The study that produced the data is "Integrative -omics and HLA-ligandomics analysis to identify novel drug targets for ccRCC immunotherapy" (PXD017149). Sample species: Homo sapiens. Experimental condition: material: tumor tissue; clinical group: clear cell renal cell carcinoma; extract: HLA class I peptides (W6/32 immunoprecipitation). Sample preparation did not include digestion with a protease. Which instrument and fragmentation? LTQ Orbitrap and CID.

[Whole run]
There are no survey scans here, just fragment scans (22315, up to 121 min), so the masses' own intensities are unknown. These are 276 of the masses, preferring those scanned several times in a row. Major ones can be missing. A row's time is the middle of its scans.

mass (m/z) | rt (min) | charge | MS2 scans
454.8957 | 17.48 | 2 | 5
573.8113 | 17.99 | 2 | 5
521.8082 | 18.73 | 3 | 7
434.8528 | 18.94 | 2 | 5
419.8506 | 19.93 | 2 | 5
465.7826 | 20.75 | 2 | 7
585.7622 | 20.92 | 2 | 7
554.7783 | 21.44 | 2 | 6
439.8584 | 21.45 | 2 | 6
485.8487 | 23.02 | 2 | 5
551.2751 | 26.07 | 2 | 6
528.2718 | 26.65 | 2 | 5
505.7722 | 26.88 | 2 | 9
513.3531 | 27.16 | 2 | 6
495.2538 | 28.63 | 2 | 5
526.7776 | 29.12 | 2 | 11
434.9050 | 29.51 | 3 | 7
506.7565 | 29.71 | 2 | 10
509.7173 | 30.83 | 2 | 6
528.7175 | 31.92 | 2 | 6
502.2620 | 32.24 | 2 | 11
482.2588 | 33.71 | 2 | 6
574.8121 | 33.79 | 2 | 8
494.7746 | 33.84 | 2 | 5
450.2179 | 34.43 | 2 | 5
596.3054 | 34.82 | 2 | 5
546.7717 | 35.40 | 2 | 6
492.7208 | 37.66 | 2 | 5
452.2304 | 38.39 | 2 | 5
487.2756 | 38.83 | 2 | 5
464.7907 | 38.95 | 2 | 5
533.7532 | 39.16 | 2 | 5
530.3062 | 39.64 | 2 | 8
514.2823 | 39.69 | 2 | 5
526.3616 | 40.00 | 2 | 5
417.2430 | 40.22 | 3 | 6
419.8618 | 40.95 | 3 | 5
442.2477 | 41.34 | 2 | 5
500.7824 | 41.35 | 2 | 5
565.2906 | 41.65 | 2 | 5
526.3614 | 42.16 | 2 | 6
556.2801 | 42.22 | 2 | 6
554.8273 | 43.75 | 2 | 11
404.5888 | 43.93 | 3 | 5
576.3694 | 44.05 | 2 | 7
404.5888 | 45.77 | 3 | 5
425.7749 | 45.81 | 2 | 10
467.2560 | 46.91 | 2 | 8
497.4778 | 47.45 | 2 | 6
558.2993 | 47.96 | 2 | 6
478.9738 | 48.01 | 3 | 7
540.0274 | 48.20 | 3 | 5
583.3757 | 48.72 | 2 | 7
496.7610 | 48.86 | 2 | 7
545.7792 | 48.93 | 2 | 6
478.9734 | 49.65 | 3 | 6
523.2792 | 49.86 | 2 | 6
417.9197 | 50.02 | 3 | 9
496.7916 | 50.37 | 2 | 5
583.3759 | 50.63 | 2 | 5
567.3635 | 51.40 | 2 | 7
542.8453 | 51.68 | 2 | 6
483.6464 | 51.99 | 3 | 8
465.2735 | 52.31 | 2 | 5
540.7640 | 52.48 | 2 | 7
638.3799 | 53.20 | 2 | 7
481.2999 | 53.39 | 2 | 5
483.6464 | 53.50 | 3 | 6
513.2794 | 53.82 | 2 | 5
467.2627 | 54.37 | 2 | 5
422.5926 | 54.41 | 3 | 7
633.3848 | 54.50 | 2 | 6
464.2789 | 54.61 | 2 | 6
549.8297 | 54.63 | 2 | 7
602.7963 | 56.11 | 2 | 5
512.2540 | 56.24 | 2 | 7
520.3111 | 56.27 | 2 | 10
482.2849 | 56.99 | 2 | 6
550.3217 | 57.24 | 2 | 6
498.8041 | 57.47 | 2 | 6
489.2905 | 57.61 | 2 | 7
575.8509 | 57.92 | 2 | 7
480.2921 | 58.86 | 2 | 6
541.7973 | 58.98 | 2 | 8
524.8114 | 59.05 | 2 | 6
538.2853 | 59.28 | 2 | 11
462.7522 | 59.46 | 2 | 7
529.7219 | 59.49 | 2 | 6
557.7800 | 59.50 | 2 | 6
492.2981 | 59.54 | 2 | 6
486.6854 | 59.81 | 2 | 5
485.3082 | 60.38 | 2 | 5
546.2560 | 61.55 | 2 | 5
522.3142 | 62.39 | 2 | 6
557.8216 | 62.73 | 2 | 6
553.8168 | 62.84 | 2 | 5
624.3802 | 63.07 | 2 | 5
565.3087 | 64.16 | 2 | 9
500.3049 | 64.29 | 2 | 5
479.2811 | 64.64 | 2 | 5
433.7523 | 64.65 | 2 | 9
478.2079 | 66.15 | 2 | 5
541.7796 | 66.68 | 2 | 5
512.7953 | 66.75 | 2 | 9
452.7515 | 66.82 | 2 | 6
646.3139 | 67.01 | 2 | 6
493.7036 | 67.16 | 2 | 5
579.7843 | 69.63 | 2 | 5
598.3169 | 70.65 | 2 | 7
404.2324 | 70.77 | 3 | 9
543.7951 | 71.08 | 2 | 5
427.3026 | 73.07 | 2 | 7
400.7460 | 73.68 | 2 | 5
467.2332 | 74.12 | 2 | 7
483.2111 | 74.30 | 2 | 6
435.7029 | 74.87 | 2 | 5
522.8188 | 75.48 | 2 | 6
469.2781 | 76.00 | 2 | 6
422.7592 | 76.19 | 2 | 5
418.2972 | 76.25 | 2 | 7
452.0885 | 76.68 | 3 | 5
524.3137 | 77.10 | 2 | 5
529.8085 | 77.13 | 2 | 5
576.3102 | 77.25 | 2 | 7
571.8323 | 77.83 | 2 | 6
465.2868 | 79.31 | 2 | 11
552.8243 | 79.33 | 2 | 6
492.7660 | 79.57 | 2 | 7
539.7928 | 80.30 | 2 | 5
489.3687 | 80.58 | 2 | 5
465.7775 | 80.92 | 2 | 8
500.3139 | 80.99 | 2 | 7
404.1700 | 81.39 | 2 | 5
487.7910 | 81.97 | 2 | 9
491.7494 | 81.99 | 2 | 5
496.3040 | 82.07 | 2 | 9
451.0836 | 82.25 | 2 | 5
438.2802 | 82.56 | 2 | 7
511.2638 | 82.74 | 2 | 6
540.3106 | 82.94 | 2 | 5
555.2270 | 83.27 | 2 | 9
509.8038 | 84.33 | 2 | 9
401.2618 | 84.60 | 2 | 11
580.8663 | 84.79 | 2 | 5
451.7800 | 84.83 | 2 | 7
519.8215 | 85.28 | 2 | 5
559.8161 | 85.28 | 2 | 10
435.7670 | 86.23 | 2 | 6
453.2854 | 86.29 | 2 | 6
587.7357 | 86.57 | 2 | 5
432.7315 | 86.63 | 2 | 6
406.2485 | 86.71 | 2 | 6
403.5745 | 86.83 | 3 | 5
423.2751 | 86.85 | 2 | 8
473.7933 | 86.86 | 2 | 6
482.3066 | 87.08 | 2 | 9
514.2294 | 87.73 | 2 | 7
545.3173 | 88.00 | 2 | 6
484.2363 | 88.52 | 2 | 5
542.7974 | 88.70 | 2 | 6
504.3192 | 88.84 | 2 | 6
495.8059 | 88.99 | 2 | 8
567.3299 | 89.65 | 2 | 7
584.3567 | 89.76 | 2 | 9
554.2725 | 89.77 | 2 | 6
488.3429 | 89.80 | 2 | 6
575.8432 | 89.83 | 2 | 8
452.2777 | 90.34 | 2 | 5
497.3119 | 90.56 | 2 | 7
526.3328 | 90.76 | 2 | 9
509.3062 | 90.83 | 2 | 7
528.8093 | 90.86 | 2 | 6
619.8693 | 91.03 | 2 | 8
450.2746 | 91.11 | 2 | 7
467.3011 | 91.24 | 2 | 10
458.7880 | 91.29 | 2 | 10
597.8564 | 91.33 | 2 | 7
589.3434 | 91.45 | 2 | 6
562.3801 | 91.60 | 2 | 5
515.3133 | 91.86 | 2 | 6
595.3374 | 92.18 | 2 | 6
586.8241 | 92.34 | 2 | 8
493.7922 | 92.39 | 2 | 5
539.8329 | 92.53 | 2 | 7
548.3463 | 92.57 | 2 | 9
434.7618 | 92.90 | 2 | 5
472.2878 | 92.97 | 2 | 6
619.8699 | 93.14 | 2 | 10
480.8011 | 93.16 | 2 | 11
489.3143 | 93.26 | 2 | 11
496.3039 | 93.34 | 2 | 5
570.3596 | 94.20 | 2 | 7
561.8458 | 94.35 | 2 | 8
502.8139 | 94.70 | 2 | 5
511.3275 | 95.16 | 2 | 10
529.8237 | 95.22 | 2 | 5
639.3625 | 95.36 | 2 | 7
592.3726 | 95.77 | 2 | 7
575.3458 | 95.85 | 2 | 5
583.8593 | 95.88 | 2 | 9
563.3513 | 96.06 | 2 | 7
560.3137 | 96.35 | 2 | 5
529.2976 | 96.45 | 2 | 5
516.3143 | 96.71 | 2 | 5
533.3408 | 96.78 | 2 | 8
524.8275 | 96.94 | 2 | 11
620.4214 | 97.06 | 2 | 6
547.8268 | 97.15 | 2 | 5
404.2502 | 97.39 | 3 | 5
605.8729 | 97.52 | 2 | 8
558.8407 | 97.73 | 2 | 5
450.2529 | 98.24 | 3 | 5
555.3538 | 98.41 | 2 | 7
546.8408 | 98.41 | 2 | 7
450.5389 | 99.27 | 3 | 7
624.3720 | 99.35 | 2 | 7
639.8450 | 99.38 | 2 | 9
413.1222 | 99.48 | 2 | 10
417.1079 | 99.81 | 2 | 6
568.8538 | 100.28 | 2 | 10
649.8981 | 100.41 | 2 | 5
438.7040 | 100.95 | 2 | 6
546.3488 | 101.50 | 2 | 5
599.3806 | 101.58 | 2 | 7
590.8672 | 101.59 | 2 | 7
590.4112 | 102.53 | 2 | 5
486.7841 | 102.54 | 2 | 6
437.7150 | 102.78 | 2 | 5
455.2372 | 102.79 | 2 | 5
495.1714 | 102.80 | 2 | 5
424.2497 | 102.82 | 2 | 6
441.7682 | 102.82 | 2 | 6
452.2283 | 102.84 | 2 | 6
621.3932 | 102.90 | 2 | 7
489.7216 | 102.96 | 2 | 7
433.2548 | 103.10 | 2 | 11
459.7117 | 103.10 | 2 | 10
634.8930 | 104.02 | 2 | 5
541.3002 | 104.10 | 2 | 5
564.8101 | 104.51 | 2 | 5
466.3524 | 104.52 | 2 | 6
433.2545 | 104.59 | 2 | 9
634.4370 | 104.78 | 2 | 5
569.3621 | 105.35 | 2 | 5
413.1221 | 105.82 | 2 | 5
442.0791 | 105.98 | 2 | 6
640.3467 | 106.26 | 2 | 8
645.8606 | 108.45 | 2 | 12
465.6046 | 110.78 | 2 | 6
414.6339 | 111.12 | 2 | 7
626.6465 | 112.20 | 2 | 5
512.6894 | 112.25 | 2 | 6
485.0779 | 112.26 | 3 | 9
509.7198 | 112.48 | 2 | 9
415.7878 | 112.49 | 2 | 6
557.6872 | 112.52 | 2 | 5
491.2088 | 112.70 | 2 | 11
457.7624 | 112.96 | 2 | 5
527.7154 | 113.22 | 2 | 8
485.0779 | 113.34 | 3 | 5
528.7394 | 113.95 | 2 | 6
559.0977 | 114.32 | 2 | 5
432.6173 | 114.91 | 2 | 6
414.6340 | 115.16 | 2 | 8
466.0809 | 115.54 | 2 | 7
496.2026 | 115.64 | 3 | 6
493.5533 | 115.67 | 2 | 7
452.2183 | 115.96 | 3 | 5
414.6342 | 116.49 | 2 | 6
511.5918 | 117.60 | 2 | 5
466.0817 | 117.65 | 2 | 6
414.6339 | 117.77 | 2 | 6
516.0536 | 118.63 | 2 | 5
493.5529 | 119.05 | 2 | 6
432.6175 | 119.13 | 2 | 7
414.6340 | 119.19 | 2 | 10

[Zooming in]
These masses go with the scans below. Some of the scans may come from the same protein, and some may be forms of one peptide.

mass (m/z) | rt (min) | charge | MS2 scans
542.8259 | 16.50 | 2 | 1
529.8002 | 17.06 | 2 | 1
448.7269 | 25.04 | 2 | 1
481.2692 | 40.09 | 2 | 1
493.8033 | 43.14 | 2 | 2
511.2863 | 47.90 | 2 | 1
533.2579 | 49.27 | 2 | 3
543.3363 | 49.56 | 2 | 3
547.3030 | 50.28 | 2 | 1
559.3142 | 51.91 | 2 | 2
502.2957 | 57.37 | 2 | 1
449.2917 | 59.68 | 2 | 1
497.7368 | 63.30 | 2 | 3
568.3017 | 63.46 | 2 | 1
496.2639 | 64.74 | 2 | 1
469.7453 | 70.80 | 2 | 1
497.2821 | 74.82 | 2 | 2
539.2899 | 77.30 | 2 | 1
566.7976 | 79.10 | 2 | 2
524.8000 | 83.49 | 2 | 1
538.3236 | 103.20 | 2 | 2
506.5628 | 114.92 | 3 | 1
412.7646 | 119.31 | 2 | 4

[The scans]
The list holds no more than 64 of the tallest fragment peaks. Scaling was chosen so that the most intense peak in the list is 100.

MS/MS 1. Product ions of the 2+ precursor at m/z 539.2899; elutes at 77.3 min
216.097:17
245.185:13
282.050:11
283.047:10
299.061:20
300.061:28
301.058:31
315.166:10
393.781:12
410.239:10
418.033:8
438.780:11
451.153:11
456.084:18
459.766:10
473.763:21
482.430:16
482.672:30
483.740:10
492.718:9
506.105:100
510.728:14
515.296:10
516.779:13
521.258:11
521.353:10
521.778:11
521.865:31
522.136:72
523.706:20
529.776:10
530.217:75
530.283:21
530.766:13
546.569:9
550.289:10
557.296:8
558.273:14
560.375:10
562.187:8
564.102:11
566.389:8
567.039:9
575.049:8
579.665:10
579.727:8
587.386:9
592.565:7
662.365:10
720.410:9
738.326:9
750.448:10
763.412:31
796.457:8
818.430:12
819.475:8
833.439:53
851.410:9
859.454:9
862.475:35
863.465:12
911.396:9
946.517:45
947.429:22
Possible identities:
#1 SQVTFLHVF (90%)
Assigned peaks:
216.097  b2
315.166  b3
515.296  y4
530.283  prec-H2O^2+
662.365  y5
763.412  y6
862.475  y7

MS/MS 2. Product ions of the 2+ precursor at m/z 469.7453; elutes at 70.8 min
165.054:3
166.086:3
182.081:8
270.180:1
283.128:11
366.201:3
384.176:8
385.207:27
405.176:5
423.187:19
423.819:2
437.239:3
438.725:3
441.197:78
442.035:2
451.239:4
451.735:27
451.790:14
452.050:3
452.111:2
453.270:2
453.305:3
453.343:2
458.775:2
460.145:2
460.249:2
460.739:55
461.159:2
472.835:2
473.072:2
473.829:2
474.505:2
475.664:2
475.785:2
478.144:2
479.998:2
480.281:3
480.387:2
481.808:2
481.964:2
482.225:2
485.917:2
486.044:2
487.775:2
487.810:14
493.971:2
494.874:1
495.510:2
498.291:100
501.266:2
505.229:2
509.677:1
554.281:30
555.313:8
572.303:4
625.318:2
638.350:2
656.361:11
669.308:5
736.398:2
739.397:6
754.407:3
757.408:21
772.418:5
Possible identities:
#1 VGIDLGTTY (99%)
Assigned peaks:
182.081  y1
270.180  b3
283.128  y2
384.176  y3
385.207  b4
423.187  y4-H2O
441.197  y4
460.739  prec-H2O^2+
480.281  b5-H2O
498.291  b5
554.281  y5
555.313  b6
638.350  b7-H2O
656.361  b7
669.308  y6
739.397  b8-H2O
757.408  b8

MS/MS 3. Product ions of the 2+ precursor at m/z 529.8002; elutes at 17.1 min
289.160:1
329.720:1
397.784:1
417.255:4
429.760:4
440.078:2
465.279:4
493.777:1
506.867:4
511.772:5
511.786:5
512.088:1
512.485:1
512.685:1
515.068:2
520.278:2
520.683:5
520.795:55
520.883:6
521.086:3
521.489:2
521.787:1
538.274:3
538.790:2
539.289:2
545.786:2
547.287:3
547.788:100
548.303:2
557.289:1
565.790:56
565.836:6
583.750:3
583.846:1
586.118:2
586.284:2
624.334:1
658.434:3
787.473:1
Possible identities:
#1 EAAEKLKNR (99%)
Assigned peaks:
289.160  y2
329.720  y5^2+
417.255  y3
429.760  y7^2+
465.279  y8^2+
520.795  prec-H2O^2+
624.334  b6-H2O
658.434  y5
787.473  y6

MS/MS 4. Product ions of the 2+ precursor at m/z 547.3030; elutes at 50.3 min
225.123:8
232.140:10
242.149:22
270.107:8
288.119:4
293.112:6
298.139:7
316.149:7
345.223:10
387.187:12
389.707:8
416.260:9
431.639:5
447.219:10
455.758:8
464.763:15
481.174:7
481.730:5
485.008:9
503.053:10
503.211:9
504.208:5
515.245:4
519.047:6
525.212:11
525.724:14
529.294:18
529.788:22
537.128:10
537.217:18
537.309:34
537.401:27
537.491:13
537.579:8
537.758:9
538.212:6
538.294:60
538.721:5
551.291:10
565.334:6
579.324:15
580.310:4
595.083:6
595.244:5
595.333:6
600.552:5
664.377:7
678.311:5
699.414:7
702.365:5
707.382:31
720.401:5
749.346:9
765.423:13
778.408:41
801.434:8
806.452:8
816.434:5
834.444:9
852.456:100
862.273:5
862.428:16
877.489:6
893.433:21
Possible identities:
#1 IQSTIRTQF (99%)
Assigned peaks:
225.123  b2-NH3
242.149  b2
455.758  b8-H2O^2+
464.763  b8^2+
538.294  prec-H2O^2+
551.291  y4
664.377  y5
699.414  b6
765.423  y6
834.444  y7-H2O
852.456  y7

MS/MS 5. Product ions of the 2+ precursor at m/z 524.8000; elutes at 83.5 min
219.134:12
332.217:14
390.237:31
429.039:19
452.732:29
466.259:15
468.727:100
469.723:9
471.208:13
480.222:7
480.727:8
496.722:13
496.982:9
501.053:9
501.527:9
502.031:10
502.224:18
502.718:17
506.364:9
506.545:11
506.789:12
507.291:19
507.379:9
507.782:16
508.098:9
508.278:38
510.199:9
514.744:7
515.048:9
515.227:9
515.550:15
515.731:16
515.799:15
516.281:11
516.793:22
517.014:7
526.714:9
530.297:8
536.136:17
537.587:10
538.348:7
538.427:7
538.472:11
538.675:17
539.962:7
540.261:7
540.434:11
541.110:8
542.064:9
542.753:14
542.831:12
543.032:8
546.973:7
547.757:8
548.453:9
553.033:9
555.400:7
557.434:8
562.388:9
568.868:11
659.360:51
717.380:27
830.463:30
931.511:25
Possible identities:
#1 LLYPTEITV (98%)
Assigned peaks:
219.134  y2
332.217  y3
390.237  b3
516.281  prec-NH3^2+
659.360  y6
717.380  b6
830.463  b7
931.511  b8

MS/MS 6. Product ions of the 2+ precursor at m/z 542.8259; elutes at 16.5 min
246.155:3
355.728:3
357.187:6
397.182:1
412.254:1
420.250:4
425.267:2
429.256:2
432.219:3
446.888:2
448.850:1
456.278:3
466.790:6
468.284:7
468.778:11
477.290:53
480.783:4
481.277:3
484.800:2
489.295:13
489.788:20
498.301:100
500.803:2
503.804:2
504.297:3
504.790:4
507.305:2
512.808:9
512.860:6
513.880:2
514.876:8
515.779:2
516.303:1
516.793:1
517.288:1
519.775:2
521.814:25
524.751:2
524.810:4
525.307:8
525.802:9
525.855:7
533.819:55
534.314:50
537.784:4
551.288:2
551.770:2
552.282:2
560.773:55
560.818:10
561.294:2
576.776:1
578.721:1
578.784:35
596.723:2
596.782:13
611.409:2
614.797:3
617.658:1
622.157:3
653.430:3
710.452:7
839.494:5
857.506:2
Possible identities:
#1 ARRIRGERA (99%)
Assigned peaks:
246.155  y2
355.728  b6^2+
357.187  y3-H2O
420.250  b7^2+
429.256  y7^2+
432.219  y4
489.295  b8-H2O^2+
489.788  b8-NH3^2+
498.301  b8^2+
507.305  y8^2+
533.819  prec-H2O^2+
534.314  prec-NH3^2+
653.430  b5
710.452  b6
839.494  b7
857.506  y7

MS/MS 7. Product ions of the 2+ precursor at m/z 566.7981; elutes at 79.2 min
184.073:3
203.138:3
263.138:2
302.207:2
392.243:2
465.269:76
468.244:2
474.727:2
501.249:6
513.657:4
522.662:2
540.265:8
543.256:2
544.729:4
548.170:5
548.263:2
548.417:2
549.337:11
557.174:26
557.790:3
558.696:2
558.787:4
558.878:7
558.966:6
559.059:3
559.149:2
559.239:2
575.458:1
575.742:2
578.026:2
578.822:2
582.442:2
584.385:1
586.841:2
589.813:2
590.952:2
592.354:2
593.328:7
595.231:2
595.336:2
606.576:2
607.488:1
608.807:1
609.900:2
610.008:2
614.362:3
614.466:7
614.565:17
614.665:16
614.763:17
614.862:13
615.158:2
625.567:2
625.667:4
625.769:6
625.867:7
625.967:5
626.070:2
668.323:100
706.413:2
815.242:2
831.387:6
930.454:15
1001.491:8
Possible identities:
#1 AEPELQYVAL (99%)
Assigned peaks:
203.138  y2
263.138  int YV
302.207  y3
465.269  y4
468.244  int PELQ
540.265  b5
557.790  prec-H2O^2+
593.328  y5
668.323  b6
706.413  y6
831.387  b7
930.454  b8
1001.491  b9

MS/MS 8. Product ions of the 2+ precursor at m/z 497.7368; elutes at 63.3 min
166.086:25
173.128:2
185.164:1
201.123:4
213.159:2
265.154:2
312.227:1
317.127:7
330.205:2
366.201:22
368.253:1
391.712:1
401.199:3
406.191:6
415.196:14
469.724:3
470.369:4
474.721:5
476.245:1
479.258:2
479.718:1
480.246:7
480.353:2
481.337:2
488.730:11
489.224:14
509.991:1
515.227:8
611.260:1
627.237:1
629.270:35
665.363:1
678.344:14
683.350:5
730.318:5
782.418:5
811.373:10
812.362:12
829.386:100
Possible identities:
#1 AMNPTNTVF (99%)
Assigned peaks:
166.086  y1
173.128  int TV-CO
201.123  int TV
265.154  y2
317.127  b3
366.201  y3
480.246  y4
488.730  prec-H2O^2+
489.224  prec-NH3^2+
515.227  b5
611.260  b6-H2O
629.270  b6
678.344  y6
730.318  b7
811.373  b8-H2O
812.362  b8-NH3
829.386  b8

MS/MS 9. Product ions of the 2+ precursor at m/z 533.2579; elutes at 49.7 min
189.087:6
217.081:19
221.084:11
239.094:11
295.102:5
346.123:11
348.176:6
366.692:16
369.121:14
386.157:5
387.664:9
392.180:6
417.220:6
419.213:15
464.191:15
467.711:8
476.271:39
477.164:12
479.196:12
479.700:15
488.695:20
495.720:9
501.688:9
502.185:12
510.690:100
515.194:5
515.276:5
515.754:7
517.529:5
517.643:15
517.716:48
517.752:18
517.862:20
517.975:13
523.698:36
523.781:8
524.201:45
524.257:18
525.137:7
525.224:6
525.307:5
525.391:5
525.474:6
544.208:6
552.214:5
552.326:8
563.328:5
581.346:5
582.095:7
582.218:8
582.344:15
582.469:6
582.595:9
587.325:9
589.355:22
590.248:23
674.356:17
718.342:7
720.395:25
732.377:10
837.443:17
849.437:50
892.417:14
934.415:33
Possible identities:
#1 SEEMIKSEL (99%)
Assigned peaks:
189.087  a2
217.081  b2
346.123  b3
348.176  y3
467.711  b8^2+
476.271  y4
477.164  b4
524.257  prec-H2O^2+
589.355  y5
590.248  b5
718.342  b6
720.395  y6
849.437  y7
934.415  b8

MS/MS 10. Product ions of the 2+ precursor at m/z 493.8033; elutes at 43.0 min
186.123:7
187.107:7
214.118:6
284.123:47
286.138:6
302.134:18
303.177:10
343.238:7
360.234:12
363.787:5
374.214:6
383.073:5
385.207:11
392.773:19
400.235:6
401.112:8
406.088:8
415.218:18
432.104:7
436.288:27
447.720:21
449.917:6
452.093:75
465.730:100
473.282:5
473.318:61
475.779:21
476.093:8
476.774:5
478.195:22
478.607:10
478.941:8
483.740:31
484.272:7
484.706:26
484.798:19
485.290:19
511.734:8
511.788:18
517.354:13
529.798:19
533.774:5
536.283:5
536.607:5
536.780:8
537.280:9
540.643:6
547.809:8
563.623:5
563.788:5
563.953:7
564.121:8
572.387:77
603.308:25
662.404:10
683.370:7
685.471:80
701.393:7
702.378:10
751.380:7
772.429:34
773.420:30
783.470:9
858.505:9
Possible identities:
#1 DSVLVVKAR (99%)
Assigned peaks:
284.123  b3-H2O
302.134  b3
343.238  y6^2+
392.773  y7^2+
415.218  b4
436.288  y8^2+
473.318  y4
484.798  prec-H2O^2+
485.290  prec-NH3^2+
572.387  y5
685.471  y6

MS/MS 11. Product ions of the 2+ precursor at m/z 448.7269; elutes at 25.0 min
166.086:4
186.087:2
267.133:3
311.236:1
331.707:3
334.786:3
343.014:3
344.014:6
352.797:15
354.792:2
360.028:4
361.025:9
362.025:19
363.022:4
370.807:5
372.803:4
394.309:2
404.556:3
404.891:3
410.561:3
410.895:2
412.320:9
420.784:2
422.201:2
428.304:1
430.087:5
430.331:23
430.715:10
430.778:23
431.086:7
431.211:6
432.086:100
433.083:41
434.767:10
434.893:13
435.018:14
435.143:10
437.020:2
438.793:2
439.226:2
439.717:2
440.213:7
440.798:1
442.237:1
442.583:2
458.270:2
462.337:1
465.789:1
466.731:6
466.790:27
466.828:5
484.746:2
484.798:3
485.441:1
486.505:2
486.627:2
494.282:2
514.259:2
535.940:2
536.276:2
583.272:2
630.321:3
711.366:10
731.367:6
Possible identities:
#1 GQKQSTTF (90%)
Assigned peaks:
166.086  y1
186.087  b2
267.133  y2
439.717  prec-H2O^2+
440.213  prec-NH3^2+
442.237  b4
583.272  y5
630.321  b6
711.366  y6
731.367  b7

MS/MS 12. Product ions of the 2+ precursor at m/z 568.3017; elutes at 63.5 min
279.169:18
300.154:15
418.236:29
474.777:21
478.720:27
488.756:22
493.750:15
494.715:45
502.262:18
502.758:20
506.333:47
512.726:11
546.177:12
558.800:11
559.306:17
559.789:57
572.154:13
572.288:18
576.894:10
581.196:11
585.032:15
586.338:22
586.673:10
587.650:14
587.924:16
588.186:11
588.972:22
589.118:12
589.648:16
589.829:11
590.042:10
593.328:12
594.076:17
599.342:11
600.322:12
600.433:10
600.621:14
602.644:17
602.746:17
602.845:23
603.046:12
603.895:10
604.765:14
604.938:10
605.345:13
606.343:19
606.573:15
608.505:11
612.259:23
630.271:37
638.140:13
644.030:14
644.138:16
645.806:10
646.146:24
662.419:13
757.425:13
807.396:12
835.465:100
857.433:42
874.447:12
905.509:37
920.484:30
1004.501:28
Possible identities:
#1 TEDQGVKVFL (95%)
Assigned peaks:
279.169  y2
493.750  b9-H2O^2+
502.758  b9^2+
506.333  y4
559.789  prec-NH3^2+
612.259  b6-H2O
630.271  b6
662.419  y6
857.433  b8
905.509  y8
1004.501  b9

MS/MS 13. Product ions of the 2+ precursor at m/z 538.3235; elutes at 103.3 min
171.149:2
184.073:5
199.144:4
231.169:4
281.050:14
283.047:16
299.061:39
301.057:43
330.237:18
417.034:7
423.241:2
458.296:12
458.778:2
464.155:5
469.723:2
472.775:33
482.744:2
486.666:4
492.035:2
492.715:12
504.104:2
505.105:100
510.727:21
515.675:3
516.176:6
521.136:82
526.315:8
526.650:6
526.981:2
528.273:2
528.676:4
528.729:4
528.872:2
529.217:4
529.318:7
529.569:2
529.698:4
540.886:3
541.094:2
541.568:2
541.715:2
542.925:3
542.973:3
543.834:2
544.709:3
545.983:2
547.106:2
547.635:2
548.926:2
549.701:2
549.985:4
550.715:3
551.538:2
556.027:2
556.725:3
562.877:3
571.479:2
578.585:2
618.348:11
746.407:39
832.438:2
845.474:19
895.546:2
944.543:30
Possible identities:
#1 YILDLQVVL (99%)
Assigned peaks:
231.169  y2
330.237  y3
458.296  y4
529.318  prec-H2O^2+
618.348  b5
746.407  b6
845.474  b7
895.546  y8-NH3
944.543  b8

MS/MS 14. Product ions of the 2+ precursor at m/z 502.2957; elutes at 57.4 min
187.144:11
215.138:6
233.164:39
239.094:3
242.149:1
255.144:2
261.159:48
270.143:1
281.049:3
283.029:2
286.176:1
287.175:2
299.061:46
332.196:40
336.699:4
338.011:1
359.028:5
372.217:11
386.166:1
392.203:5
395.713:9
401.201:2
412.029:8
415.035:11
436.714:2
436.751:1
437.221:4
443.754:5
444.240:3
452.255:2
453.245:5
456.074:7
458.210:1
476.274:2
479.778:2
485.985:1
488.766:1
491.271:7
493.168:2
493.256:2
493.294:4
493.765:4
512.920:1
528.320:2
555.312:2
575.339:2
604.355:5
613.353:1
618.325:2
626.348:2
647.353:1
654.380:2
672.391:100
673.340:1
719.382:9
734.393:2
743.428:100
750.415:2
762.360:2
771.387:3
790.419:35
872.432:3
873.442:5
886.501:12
Possible identities:
#1 FLAPVKTEV (99%)
Assigned peaks:
233.164  a2
261.159  b2
332.196  b3
336.699  y6^2+
372.217  y7^2+
443.754  b8^2+
476.274  y4
528.320  b5
555.312  int PVKTE
575.339  y5
654.380  y6-H2O
672.391  y6
743.428  y7
886.501  b8
Probably co-isolated: TLADLVHHV, 2+, precursor 502.78. Ions: b2 215.138, y2 255.144, b3 286.176, y3 392.203, b4 401.201, y4 491.271, y5 604.355, b6 613.353, y6 719.382, b7 750.415, y7 790.419

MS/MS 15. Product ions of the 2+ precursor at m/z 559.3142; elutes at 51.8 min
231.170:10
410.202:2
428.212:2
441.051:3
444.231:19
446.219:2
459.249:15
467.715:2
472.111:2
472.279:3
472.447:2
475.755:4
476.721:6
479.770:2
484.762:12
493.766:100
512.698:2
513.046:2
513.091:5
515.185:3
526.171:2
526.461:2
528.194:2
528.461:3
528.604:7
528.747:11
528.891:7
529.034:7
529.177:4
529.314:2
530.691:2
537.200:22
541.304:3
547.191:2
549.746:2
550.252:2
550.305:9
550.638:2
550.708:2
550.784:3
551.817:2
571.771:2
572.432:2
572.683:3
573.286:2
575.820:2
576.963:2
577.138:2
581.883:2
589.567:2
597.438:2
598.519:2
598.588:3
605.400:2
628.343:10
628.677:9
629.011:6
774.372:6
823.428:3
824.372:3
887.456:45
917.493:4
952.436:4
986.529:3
Possible identities:
#1 REQTSTAIVL (55%)
Assigned peaks:
231.170  y2
444.231  b8^2+
484.762  b9-H2O^2+
493.766  b9^2+
550.305  prec-H2O^2+
774.372  b7
887.456  b8
986.529  b9

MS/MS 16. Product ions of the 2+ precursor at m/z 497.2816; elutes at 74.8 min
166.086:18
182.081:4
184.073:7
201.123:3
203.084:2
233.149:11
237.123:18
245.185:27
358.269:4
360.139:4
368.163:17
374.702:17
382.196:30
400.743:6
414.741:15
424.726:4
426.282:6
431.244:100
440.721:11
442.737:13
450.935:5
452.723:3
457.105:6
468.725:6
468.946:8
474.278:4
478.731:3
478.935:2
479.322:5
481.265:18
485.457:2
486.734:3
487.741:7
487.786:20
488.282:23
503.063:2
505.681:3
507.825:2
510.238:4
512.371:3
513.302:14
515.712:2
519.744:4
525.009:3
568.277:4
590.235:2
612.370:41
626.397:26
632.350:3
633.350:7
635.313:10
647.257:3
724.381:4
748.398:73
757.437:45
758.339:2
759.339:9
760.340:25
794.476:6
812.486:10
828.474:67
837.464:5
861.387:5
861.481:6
Possible identities:
#1 GVIRSLMAF (99%)
Assigned peaks:
166.086  y1
237.123  y2
368.163  y3
414.741  b8^2+
426.282  b4
568.277  y5
626.397  b6
724.381  y6
757.437  b7
828.474  b8
837.464  y7

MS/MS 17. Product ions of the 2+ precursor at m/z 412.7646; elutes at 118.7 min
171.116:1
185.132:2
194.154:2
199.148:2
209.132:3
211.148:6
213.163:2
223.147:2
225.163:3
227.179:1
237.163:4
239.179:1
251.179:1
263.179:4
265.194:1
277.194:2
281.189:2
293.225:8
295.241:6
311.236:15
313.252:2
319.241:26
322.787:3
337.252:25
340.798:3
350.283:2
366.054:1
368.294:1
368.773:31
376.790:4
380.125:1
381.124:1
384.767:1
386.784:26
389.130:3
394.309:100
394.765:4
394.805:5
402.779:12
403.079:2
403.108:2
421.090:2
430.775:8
Possible identities: unknown

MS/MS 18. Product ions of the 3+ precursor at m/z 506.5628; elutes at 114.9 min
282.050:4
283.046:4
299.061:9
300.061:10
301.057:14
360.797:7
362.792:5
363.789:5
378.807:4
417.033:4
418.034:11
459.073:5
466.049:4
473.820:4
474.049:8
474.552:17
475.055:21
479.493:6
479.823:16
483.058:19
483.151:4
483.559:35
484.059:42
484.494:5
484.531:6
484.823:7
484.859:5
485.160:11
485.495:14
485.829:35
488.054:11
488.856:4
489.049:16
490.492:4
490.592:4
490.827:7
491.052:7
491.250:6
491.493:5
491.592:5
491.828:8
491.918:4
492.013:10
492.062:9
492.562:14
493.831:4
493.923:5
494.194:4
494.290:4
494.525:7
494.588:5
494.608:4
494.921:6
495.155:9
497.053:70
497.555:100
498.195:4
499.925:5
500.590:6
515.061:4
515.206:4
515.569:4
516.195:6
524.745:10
Possible identities: unassigned

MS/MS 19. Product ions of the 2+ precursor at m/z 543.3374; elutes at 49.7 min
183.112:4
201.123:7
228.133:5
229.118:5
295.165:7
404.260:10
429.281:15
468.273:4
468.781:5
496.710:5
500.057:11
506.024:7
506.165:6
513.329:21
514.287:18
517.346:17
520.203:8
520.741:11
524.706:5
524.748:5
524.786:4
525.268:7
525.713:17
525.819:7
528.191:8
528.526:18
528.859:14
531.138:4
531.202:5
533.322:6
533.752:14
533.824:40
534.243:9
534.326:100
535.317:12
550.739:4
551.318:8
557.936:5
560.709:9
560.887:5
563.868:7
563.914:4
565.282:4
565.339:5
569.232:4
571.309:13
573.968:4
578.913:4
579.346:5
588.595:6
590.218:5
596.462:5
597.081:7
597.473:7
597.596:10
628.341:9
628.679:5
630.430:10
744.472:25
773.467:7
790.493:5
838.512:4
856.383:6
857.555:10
Possible identities:
#1 EVINLIRTK (99%)
Assigned peaks:
201.123  a2
229.118  b2
404.260  y3
429.281  y7^2+
517.346  y4
534.326  prec-H2O^2+
551.318  b5-H2O
630.430  y5
744.472  y6
838.512  b7
857.555  y7

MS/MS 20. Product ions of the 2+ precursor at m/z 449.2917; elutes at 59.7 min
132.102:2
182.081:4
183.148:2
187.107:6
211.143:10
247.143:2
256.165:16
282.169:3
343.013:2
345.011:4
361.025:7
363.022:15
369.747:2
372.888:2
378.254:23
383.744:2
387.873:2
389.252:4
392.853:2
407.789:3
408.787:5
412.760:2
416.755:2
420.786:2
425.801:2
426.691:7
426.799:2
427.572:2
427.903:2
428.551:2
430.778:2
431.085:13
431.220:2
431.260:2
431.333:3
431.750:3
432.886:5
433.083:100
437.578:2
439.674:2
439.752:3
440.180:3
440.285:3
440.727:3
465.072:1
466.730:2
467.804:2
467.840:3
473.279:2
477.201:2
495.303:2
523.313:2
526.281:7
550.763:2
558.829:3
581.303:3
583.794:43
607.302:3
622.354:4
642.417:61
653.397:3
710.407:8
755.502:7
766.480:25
Possible identities:
#1 AALPKATIL (55%)
#2 AALLLGNLL (5%)
Assigned peaks, assuming the first:
132.102  y1
256.165  b3
378.254  y7^2+
383.744  b8^2+
440.285  prec-H2O^2+
642.417  y6
653.397  b7
755.502  y7
766.480  b8

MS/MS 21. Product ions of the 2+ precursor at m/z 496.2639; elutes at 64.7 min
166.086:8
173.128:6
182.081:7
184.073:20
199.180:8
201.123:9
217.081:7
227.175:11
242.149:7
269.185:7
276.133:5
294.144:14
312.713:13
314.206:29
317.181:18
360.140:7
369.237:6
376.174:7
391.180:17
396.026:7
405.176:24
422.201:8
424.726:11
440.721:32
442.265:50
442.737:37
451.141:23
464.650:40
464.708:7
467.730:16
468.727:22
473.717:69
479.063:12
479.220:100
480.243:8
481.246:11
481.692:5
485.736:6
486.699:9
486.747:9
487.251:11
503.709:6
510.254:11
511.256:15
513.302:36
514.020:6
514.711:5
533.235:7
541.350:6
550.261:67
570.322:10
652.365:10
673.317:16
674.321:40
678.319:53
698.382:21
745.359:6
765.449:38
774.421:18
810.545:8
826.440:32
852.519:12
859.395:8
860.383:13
Possible identities:
#1 SLIQAGQQF (99%)
Assigned peaks:
166.086  y1
173.128  a2
199.180  int LI-CO
201.123  b2
227.175  int LI
242.149  int IQ
276.133  y2-H2O
294.144  y2
314.206  b3
405.176  y3-NH3
422.201  y3
442.265  b4
479.220  y4
513.302  b5
533.235  y5-NH3
550.261  y5
570.322  b6
678.319  y6
698.382  b7
826.440  b8
Probably co-isolated: SEPPVYANL, 2+, precursor 495.25. Ions: b2 217.081, y3 317.181, y4 480.243, b5 510.254, b6 673.317

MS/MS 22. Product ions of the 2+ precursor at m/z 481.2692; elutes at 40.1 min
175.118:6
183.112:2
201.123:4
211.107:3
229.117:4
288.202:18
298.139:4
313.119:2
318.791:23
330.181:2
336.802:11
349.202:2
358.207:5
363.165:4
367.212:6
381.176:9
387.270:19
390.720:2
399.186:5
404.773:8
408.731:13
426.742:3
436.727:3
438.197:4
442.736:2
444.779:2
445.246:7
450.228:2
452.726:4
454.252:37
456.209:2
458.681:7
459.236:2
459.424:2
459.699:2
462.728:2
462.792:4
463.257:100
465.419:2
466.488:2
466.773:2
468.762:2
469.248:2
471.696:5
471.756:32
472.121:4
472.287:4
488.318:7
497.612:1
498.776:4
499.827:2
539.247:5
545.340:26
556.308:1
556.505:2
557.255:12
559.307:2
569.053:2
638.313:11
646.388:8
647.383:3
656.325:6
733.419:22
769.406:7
Possible identities:
#1 EVSTGTVLR (99%)
Assigned peaks:
175.118  y1
201.123  a2
211.107  b2-H2O
229.117  b2
288.202  y2
298.139  b3-H2O
358.207  y7-H2O^2+
367.212  y7^2+
387.270  y3
399.186  b4-H2O
456.209  b5-H2O
488.318  y4
545.340  y5
557.255  b6-H2O
646.388  y6
656.325  b7-H2O
733.419  y7
769.406  b8-H2O

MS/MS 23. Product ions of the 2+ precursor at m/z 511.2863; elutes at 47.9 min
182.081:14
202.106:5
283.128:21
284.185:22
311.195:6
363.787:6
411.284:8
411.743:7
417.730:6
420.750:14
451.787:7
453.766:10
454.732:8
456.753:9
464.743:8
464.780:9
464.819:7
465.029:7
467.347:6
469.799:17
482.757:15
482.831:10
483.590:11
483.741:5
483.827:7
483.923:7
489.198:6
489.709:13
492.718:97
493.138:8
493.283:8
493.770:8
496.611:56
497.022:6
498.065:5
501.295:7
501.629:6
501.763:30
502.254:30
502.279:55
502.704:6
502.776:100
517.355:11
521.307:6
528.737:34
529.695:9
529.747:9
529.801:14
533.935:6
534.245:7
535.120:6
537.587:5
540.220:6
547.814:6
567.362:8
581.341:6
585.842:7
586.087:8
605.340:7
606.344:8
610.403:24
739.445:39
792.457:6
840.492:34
Possible identities:
#1 VLRGAIETY (90%)
Assigned peaks:
182.081  y1
283.128  y2
411.743  b8-H2O^2+
420.750  b8^2+
502.279  prec-H2O^2+
502.776  prec-NH3^2+
610.403  b6
739.445  b7
840.492  b8

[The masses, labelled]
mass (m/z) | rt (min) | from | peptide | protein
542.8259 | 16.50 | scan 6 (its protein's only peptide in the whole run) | ARRIRGERA | H3-3A (or a close relative) (rests on one peptide)
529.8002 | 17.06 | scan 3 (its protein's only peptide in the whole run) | EAAEKLKNR | MCM5 (rests on one peptide)
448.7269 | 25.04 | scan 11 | GQKQSTTF | EIF4G2
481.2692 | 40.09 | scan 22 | EVSTGTVLR | FILIP1
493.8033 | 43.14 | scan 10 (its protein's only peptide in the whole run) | DSVLVVKAR | PTGFRN (rests on one peptide)
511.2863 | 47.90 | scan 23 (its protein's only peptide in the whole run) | VLRGAIETY | ASPH (rests on one peptide)
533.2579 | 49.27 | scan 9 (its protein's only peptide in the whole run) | SEEMIKSEL | SYNRG (rests on one peptide)
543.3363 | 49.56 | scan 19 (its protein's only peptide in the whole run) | EVINLIRTK | USH1C (rests on one peptide)
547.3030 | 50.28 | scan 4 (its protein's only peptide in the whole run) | IQSTIRTQF | ABCC1 (rests on one peptide)
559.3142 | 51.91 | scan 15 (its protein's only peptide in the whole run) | REQTSTAIVL (uncertain) | TMEM176B, if the peptide is right (rests on one peptide)
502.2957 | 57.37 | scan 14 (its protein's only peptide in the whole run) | FLAPVKTEV | SYNPO2 (rests on one peptide)
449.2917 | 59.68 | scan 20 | AALPKATIL (uncertain) | -
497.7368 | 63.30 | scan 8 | AMNPTNTVF | HSPA8
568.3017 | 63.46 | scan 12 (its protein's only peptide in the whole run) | TEDQGVKVFL | RANBP3 (rests on one peptide)
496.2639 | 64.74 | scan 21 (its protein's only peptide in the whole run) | SLIQAGQQF | SGTB (or a close relative) (rests on one peptide)
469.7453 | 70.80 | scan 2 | VGIDLGTTY | HSPA8 (or a close relative)
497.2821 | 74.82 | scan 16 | GVIRSLMAF | SF3B3
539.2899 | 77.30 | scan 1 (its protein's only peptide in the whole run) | SQVTFLHVF | ELOVL7 (rests on one peptide)
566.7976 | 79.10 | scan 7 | AEPELQYVAL | AP1B1
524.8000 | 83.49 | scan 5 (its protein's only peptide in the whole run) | LLYPTEITV | ITGA3 (rests on one peptide)
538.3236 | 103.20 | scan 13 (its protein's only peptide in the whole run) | YILDLQVVL | ID3 (rests on one peptide)
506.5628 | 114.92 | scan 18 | unassigned | -
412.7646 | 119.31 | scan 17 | unassigned | -

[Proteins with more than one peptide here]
- Scans 2 and 8: 2 peptides of Heat shock cognate 71 kDa protein (HSPA8, P11142). These scans cover residues 7-15 and 60-68 of its 646 residues. 1 of the peptides could also come from a close relative.